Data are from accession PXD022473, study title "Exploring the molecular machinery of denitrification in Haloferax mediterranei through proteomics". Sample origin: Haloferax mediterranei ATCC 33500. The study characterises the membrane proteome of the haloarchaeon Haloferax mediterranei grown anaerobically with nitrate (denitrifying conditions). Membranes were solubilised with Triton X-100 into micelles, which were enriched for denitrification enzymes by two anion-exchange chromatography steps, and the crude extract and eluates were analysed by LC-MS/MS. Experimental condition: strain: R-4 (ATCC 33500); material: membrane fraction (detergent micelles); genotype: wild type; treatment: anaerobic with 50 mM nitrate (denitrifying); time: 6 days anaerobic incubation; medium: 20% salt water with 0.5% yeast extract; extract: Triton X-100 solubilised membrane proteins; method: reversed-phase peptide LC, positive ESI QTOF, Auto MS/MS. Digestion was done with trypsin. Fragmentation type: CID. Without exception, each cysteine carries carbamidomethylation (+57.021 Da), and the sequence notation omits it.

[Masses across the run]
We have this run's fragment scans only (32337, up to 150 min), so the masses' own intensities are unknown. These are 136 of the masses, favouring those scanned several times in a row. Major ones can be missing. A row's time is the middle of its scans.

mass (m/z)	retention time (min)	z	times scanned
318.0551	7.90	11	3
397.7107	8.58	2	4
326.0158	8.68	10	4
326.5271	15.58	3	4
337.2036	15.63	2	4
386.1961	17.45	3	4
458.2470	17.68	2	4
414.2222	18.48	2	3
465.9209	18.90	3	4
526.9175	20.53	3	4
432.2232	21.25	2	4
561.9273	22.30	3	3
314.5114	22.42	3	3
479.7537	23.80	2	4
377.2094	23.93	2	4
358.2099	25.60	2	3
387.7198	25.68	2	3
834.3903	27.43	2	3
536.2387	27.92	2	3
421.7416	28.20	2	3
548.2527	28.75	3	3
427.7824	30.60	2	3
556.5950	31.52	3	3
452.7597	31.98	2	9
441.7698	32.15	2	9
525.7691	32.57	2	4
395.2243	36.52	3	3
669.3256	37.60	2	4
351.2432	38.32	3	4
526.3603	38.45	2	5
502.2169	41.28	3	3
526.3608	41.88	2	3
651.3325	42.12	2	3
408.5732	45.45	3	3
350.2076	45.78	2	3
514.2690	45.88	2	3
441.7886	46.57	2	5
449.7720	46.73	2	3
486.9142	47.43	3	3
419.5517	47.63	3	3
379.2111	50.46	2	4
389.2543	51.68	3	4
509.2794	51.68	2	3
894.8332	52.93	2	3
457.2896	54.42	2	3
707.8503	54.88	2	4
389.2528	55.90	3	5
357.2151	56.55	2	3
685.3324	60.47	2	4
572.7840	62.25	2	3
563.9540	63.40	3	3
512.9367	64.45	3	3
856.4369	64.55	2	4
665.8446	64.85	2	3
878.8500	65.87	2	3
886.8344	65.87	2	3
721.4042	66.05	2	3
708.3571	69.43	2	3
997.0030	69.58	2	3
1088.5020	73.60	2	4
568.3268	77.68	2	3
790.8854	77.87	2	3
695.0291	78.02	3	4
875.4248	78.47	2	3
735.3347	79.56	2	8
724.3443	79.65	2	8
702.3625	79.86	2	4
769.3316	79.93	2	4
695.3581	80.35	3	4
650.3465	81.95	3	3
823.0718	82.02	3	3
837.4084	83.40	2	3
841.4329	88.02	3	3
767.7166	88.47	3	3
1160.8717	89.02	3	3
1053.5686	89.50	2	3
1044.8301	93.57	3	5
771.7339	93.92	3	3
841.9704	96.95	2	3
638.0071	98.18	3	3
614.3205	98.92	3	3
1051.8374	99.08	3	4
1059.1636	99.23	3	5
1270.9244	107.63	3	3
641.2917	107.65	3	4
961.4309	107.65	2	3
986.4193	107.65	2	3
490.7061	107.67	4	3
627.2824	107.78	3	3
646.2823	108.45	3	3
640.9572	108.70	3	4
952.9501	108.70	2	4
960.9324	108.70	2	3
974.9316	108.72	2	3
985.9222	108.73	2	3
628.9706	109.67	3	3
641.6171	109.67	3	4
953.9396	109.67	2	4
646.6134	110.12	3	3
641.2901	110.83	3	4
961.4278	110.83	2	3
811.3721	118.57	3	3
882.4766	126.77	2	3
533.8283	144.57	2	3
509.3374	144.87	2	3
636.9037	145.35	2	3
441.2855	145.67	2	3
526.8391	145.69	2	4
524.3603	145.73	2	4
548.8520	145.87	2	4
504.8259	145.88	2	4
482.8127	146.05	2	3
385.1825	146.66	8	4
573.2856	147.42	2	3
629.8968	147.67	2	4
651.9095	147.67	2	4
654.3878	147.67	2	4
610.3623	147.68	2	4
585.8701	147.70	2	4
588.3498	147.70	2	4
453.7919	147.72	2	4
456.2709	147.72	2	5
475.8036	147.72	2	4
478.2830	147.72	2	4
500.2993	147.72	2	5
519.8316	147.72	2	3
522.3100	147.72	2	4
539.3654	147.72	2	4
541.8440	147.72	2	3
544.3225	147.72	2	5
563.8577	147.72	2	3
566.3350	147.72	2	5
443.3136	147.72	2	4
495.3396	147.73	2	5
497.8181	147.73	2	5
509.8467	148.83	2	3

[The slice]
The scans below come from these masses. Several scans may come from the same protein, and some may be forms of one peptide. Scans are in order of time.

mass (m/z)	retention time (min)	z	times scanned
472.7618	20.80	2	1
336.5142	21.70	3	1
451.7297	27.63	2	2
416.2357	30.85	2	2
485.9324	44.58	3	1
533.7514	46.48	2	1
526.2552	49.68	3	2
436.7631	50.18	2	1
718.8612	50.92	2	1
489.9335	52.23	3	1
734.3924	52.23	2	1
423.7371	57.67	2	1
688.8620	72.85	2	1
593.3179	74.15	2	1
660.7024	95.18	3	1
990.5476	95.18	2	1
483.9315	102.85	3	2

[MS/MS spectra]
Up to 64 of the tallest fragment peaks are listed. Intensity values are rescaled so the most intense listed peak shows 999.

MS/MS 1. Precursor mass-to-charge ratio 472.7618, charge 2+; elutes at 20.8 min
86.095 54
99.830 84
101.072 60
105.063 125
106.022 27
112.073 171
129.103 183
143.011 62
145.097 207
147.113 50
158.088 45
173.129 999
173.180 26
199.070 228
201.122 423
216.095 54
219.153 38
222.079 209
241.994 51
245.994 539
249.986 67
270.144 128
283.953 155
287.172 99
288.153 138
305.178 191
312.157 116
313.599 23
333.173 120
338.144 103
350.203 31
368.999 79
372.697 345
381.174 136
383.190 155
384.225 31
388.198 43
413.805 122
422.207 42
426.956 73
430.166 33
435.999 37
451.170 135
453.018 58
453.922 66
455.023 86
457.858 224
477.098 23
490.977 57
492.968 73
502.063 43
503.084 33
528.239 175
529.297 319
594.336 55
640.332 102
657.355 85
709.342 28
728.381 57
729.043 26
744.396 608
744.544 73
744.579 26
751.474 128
Best candidate: SLSQPVDAK [90%]
Fragment matches: immonium L/I = 86.095 | y1-H2O = 129.103 | y1 = 147.113 | a2 = 173.129 | b2 = 201.122 | SQ internal = 216.095 | b3-H2O = 270.144 | b3 = 288.153 | PVD internal = 312.157 | y3 = 333.173 | y7(2+) = 372.697 | PVDA internal = 383.190 | y5 = 529.297 | y6-NH3 = 640.332 | y6 = 657.355

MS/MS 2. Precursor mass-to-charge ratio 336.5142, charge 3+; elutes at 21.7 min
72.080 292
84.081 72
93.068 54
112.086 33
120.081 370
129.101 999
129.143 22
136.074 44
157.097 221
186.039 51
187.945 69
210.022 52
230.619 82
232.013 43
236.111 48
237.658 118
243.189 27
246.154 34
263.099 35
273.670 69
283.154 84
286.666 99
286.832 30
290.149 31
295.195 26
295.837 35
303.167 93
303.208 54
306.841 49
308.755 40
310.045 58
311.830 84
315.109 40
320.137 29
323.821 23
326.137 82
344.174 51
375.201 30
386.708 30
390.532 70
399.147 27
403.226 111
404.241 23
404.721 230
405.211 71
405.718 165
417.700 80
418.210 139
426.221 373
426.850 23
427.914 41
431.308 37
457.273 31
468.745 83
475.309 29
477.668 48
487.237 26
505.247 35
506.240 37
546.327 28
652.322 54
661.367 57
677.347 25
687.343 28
Best candidate: not identified

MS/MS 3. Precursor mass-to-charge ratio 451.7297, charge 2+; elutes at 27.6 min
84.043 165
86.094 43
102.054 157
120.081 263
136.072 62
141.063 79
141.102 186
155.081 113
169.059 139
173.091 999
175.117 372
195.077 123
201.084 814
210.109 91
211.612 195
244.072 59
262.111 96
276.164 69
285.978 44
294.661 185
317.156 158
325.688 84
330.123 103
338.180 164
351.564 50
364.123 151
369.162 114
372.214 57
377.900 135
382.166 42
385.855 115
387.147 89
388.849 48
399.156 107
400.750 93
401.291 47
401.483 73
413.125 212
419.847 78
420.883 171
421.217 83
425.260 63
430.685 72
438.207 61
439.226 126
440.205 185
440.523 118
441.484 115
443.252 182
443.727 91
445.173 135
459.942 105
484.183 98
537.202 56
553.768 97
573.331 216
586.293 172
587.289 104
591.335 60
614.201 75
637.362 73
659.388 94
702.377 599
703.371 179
Best candidate: AEEGDLIR [90%]
Fragment matches: immonium E-H2O = 84.043 | immonium L/I = 86.094 | immonium E = 102.054 | a2 = 173.091 | y1 = 175.117 | b2 = 201.084 | b3 = 330.123 | b4 = 387.147 | y3 = 401.291 | y5 = 573.331 | y6 = 702.377

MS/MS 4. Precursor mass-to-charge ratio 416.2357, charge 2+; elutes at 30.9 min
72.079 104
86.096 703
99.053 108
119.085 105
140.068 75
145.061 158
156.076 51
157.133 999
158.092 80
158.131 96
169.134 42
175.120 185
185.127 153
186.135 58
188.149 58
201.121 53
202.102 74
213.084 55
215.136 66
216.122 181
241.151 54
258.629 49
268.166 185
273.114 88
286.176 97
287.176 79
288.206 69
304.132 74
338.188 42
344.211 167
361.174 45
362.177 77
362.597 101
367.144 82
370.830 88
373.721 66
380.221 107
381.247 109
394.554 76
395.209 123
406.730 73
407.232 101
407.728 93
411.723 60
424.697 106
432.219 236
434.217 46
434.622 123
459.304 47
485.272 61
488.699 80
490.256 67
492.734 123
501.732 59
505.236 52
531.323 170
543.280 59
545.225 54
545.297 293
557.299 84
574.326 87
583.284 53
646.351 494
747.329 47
Best candidate: GSLDK[Carbamyl]LR [75%]
Fragment matches: immonium L/I = 86.096 | b2 = 145.061 | y1-NH3 = 158.092 | y1 = 175.120 | y2 = 288.206 | y5(2+) = 344.211 | prec-H2O(2+) = 407.232 | prec-NH3(2+) = 407.728 | y3 = 459.304 | y4-NH3 = 557.299 | y4 = 574.326

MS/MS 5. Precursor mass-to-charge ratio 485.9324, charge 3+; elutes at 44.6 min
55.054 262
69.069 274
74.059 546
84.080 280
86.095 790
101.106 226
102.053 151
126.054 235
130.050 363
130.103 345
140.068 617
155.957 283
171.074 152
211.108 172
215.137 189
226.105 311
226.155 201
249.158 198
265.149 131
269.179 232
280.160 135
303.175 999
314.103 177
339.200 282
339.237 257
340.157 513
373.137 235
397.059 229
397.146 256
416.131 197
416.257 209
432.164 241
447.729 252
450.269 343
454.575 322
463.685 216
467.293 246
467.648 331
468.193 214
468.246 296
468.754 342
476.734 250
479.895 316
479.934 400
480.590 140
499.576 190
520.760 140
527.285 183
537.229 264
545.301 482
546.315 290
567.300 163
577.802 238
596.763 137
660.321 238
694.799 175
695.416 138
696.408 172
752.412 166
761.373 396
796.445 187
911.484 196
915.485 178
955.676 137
Best candidate: KPIQIDTDELQR [99%]
Fragment matches: immonium T = 74.059 | immonium K-NH3 = 84.080 | immonium L/I = 86.095 | a1 = 101.106 | immonium E = 102.053 | b2 = 226.155 | y2 = 303.175 | b6-H2O(2+) = 339.200 | b3 = 339.237 | y3 = 416.257 | b8-NH3(2+) = 447.729 | b4-NH3 = 450.269 | b4 = 467.293 | prec-H2O(3+) = 479.934 | b9(2+) = 520.760 | y4-H2O = 527.285 | y4 = 545.301 | y5 = 660.321 | b6 = 695.416 | y6 = 761.373 | b7 = 796.445 | b8 = 911.484

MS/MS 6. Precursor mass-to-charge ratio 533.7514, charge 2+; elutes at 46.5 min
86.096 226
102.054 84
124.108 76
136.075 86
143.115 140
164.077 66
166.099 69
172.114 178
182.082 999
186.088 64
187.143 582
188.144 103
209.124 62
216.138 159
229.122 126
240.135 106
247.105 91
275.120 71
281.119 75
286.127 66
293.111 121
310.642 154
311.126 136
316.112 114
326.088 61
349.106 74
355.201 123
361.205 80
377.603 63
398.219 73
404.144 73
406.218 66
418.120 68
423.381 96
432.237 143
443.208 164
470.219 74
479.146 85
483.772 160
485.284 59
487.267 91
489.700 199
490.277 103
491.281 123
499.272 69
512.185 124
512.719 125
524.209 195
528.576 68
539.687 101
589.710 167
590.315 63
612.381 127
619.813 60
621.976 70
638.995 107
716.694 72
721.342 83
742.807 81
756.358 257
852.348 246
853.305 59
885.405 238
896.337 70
Best candidate: TLFHAGEEY [90%]
Fragment matches: immonium L/I = 86.096 | immonium E = 102.054 | immonium Y = 136.075 | y1 = 182.082 | a2 = 187.143 | y2-H2O = 293.111 | y2 = 311.126 | GEE internal = 316.112 | LFH internal = 398.219 | b8(2+) = 443.208 | b4 = 499.272 | b7 = 756.358 | y7 = 852.348 | b8 = 885.405

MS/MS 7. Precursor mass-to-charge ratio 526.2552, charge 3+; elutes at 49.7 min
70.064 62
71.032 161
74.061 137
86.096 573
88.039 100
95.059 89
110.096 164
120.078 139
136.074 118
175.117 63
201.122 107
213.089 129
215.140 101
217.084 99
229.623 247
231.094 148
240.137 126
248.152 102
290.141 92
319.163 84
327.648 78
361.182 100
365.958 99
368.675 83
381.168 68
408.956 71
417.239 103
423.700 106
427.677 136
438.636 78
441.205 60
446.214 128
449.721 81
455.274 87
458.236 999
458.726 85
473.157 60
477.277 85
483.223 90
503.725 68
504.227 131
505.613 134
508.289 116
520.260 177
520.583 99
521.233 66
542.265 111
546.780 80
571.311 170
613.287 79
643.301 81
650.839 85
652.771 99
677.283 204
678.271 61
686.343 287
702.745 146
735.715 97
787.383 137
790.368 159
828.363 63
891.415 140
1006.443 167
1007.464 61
Best candidate: FRDEELTDLPADR [90%]
Fragment matches: immonium P = 70.064 | immonium T = 74.061 | immonium L/I = 86.096 | immonium D = 88.039 | immonium F = 120.078 | y1 = 175.117 | LT internal = 215.140 | y4(2+) = 229.623 | y2 = 290.141 | y3 = 361.182 | y4-NH3 = 441.205 | b7(2+) = 446.214 | y4 = 458.236 | b8(2+) = 503.725 | prec-H2O(3+) = 520.260 | prec-NH3(3+) = 520.583 | y5 = 571.311 | b5 = 677.283 | y6 = 686.343 | y7 = 787.383 | b6 = 790.368 | b7 = 891.415 | b8 = 1006.443

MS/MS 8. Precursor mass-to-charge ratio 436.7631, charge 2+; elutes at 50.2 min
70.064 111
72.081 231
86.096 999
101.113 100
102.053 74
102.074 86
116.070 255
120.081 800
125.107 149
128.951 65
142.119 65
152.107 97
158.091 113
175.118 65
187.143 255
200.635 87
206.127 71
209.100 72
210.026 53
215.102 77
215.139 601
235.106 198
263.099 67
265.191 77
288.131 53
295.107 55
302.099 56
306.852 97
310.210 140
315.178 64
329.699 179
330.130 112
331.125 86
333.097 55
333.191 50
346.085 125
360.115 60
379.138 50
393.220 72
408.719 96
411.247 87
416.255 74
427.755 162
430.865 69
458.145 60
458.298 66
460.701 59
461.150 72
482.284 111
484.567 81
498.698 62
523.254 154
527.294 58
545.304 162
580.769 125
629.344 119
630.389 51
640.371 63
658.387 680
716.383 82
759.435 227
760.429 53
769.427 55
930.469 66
Best candidate: LTLEQLR [99%]
Fragment matches: immonium L/I = 86.096 | immonium E = 102.053 | y1-NH3 = 158.091 | y1 = 175.118 | a2 = 187.143 | b2 = 215.139 | b3-H2O = 310.210 | y5(2+) = 329.699 | prec-H2O(2+) = 427.755 | y4-H2O = 527.294 | y4 = 545.304 | y5-H2O = 640.371 | y5 = 658.387 | y6 = 759.435

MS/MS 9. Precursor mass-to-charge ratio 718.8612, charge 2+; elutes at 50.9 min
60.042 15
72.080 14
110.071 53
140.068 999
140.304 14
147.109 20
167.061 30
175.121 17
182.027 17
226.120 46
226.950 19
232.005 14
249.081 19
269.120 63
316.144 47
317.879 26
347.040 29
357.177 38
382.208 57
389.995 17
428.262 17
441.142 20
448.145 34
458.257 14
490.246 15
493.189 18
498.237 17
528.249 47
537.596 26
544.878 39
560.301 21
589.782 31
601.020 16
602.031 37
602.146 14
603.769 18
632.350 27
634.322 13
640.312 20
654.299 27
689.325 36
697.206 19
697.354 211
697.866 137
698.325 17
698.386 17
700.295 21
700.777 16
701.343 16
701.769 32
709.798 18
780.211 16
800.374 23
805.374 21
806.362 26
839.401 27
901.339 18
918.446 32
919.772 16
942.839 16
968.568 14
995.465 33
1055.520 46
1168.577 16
Best candidate: [Carbamyl]-PQIHLDDETVAR [40%]
Fragment matches: immonium V = 72.080 | immonium H = 110.071 | y1 = 175.121 | b2 = 269.120 | b3 = 382.208 | y4-H2O = 428.262 | b5 = 632.350 | y11-NH3(2+) = 640.312 | y7 = 805.374 | y8 = 918.446 | y9 = 1055.520 | y10 = 1168.577

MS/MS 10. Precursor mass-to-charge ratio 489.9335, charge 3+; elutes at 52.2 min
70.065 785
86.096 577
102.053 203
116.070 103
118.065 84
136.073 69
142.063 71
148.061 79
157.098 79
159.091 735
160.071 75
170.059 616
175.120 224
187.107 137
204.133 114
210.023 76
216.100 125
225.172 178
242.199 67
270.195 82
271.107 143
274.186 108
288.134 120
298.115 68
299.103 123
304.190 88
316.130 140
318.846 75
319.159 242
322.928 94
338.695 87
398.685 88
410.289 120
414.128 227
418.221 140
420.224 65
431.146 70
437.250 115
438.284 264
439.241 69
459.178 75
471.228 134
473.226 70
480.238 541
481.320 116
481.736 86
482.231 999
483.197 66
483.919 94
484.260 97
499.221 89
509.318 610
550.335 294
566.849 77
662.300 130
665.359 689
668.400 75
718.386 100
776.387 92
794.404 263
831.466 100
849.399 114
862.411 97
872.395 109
Best candidate: RLPAAPSLEDVDGK [99%]
Fragment matches: immonium P = 70.065 | immonium L/I = 86.096 | immonium E = 102.053 | b3-H2O(2+) = 175.120 | y2-NH3 = 187.107 | y2 = 204.133 | a2 = 242.199 | b2 = 270.195 | y3 = 319.159 | b7-NH3(2+) = 338.695 | a4 = 410.289 | b4 = 438.284 | y9-H2O(2+) = 471.228 | y9(2+) = 480.238 | a5 = 481.320 | prec-H2O(3+) = 483.919 | prec-NH3(3+) = 484.260 | b5 = 509.318 | y6 = 662.300 | y8 = 862.411
Probably mixed in: WEDLYVR, 2+, precursor 490.75. Ions: y2 = 274.186 | b2 = 316.130 | y3 = 437.250 | y4 = 550.335 | y5 = 665.359 | y6 = 794.404

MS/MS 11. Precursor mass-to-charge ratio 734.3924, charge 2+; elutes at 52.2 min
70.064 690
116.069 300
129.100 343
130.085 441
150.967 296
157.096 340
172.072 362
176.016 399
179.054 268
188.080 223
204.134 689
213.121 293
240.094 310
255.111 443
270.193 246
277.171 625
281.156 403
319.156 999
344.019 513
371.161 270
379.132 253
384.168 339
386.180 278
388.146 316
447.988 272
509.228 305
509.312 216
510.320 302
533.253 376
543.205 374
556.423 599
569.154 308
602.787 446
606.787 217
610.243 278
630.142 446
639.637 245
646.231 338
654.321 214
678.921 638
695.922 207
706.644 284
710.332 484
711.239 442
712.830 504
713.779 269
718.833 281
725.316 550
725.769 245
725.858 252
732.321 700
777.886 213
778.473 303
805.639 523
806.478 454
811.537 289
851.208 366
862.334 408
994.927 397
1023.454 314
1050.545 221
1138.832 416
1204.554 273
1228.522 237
The same neutral mass as scan 10, at another charge and at about the same time. Recurring here: scan 10's b2, b5, y2 and y3.
Best candidate: RLPAAPSLEDVDGK [99%]
Fragment matches: immonium P = 70.064 | y1-H2O = 129.100 | y1-NH3 = 130.085 | y2 = 204.134 | b2 = 270.193 | y3 = 319.156 | b5 = 509.312 | y5 = 533.253 | prec-NH3(2+) = 725.858 | b8 = 806.478 | b10 = 1050.545

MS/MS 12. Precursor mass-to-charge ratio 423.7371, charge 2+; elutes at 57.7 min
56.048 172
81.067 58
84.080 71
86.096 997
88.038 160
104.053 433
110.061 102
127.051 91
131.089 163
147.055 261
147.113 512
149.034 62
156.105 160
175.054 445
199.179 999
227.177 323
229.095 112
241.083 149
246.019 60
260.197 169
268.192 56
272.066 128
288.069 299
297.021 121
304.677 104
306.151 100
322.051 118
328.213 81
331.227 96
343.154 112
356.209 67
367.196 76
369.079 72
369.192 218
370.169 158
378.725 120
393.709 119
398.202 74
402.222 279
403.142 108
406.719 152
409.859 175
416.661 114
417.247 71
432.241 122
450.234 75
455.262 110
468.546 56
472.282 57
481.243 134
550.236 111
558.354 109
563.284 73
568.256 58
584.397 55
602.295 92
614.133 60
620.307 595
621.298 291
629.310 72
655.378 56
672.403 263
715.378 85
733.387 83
Best candidate: LLGMGDLK [90%]
Fragment matches: immonium K-NH3 = 84.080 | immonium L/I = 86.096 | immonium D = 88.038 | immonium M = 104.053 | y1 = 147.113 | a2 = 199.179 | b2 = 227.177 | y2 = 260.197 | y7(2+) = 367.196 | y4 = 432.241 | y5 = 563.284 | y6-H2O = 602.295 | y6 = 620.307 | y7-H2O = 715.378 | y7 = 733.387

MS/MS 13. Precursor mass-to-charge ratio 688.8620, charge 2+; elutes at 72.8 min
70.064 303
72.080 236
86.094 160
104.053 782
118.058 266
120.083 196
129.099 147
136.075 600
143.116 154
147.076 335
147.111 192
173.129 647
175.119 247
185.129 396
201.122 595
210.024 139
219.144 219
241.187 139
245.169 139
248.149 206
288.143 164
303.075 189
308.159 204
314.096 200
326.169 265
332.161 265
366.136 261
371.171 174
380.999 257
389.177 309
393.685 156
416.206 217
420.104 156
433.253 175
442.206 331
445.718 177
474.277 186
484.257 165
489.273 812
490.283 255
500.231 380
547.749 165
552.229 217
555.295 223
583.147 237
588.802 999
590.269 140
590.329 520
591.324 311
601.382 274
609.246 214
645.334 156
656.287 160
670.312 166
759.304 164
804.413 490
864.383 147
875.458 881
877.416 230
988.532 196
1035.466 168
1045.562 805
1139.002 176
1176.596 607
Best candidate: SIMGLADVTGGSIR [99%]
Fragment matches: immonium V = 72.080 | immonium L/I = 86.094 | immonium M = 104.053 | a2 = 173.129 | y1 = 175.119 | b2 = 201.122 | b3 = 332.161 | b4-H2O = 371.171 | b4 = 389.177 | b5-H2O = 484.257 | y5 = 489.273 | b6-H2O = 555.295 | y12(2+) = 588.802 | y6 = 590.329 | y13(2+) = 645.334 | b7-H2O = 670.312 | y8 = 804.413 | y9 = 875.458 | y10 = 988.532 | y11 = 1045.562 | y12 = 1176.596

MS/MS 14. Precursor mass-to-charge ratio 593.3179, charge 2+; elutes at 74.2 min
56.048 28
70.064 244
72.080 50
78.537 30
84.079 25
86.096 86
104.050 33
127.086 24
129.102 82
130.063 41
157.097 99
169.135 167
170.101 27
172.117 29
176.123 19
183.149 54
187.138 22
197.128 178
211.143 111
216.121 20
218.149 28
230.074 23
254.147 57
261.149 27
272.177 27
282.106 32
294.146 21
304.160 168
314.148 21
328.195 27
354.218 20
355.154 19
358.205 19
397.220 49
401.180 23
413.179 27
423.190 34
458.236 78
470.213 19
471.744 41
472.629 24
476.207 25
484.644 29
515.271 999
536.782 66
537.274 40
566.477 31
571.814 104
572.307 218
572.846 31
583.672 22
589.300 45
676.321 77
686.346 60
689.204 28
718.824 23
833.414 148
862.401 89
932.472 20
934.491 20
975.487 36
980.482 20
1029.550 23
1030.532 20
Best candidate: LPIWSLGDER [99%]
Fragment matches: immonium P = 70.064 | immonium L/I = 86.096 | a2 = 183.149 | b2 = 211.143 | y2 = 304.160 | PIW internal = 397.220 | y3-H2O = 401.180 | y7-NH3(2+) = 423.190 | y4 = 476.207 | y5 = 589.300 | y6 = 676.321 | y7 = 862.401 | y8 = 975.487

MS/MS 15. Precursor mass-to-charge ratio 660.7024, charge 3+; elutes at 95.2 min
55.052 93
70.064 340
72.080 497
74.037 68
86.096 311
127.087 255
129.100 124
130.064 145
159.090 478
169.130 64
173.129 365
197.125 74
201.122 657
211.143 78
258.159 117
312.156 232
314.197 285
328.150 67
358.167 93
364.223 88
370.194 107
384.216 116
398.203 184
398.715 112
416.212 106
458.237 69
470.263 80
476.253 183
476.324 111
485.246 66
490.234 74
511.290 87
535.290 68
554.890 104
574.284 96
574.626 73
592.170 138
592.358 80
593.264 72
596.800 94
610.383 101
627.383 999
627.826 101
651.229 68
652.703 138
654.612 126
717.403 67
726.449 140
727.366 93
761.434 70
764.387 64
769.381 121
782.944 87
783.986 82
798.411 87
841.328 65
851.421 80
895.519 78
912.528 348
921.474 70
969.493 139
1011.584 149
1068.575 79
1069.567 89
Best candidate: SLSQPVDAK[Carbamyl]VWVPIIER [90%]
Fragment matches: immonium P = 70.064 | immonium V = 72.080 | immonium L/I = 86.096 | immonium W = 159.090 | a2 = 173.129 | b2 = 201.122 | PI internal = 211.143 | PVD internal = 312.156 | y5(2+) = 314.197 | b4-H2O = 398.203 | b4 = 416.212 | b9-H2O(2+) = 476.253 | b9(2+) = 485.246 | y5 = 627.383 | b11(2+) = 627.826 | y6 = 726.449 | b7 = 727.366 | y13(2+) = 782.944 | b8 = 798.411 | y7-NH3 = 895.519 | y7 = 912.528 | b9 = 969.493 | y8 = 1011.584 | b10 = 1068.575

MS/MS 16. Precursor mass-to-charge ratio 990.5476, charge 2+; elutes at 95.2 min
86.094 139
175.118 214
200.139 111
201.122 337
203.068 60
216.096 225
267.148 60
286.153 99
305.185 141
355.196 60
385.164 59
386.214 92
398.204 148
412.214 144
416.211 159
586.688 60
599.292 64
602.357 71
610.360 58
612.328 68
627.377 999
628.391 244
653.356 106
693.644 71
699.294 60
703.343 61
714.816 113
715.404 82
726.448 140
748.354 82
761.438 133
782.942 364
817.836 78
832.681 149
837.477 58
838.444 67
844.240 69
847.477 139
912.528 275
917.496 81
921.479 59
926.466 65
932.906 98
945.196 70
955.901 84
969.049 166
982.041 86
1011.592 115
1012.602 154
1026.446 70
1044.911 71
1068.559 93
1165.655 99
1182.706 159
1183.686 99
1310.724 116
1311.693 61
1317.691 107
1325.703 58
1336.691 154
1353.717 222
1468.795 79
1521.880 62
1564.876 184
Same neutral mass as scan 15, at another charge and at about the same time. Shared peaks include scan 15's b2, b4, b10, y5, y6, y7, y8 and y13(2+).
Best candidate: SLSQPVDAK[Carbamyl]VWVPIIER [90%]
Fragment matches: immonium L/I = 86.094 | y1 = 175.118 | b2 = 201.122 | SQ internal = 216.096 | y2-H2O = 286.153 | b4-H2O = 398.204 | SQPV internal = 412.214 | b4 = 416.211 | y5-NH3 = 610.360 | b6 = 612.328 | y5 = 627.377 | PVDAK[Carbamyl]V internal = 653.356 | y6 = 726.448 | y13(2+) = 782.942 | y14-NH3(2+) = 838.444 | y7 = 912.528 | prec-NH3(2+) = 982.041 | y8 = 1011.592 | b10 = 1068.559 | y9-NH3 = 1165.655 | y9 = 1182.706 | b12-NH3 = 1336.691 | b12 = 1353.717 | y13 = 1564.876

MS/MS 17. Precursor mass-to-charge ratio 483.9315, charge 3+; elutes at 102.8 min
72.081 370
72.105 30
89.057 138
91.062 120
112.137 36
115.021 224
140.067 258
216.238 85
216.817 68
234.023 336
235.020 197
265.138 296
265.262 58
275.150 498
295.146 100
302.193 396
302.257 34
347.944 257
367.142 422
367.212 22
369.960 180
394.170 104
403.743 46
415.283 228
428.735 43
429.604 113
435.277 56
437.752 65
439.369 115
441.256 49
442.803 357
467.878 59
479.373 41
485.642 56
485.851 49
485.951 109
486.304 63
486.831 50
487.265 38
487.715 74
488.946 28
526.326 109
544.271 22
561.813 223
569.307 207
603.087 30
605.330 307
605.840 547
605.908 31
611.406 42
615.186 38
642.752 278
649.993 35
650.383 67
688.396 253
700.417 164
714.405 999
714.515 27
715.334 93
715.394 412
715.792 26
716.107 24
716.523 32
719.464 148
Best candidate: no peptide assigned

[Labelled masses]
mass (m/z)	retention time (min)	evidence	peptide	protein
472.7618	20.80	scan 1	SLSQPVDAK	eif5A
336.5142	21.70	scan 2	unknown	-
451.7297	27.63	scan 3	AEEGDLIR	aniA
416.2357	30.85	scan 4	GSLDK[Carbamyl]LR (uncertain)	srp54, if the peptide is right
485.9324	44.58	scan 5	KPIQIDTDELQR	aniA
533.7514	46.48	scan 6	TLFHAGEEY	Uncharacterized protein (M0J8A5)
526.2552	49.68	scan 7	FRDEELTDLPADR	livF-3
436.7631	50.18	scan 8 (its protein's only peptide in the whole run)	LTLEQLR	DUF7344 domain-containing protein (I3R8E5) (rests on one peptide)
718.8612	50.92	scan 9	[Carbamyl]-PQIHLDDETVAR (only a guess)	Uncharacterized protein (M0J8A5), if the peptide is right
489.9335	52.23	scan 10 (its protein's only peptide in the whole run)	RLPAAPSLEDVDGK	Chromosomal protein MC1 (I3R4P0) (rests on one peptide)
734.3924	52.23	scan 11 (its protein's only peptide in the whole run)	RLPAAPSLEDVDGK	Chromosomal protein MC1 (I3R4P0) (rests on one peptide)
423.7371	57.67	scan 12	LLGMGDLK	srp54
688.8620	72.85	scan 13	SIMGLADVTGGSIR	livF-3
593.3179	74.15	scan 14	LPIWSLGDER	livF-3
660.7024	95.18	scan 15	SLSQPVDAK[Carbamyl]VWVPIIER	eif5A
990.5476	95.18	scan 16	SLSQPVDAK[Carbamyl]VWVPIIER	eif5A
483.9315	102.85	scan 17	unknown	-

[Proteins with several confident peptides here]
- Scans 1, 15 and 16: 2 peptides of Translation initiation factor 5A (eif5A, I3R6Y7). These scans cover residues 56-72 of its 124 residues.
- Scans 3 and 5: 2 peptides of Copper-containing nitrite reductase (aniA, I3RA07). These scans cover residues 164-171 and 349-360 of its 444 residues.
- Scans 7, 13 and 14: 3 peptides of ATP-binding cassette domain-containing protein (livF-3, I3R5M4). These scans cover residues 48-74 and 101-110 of its 241 residues.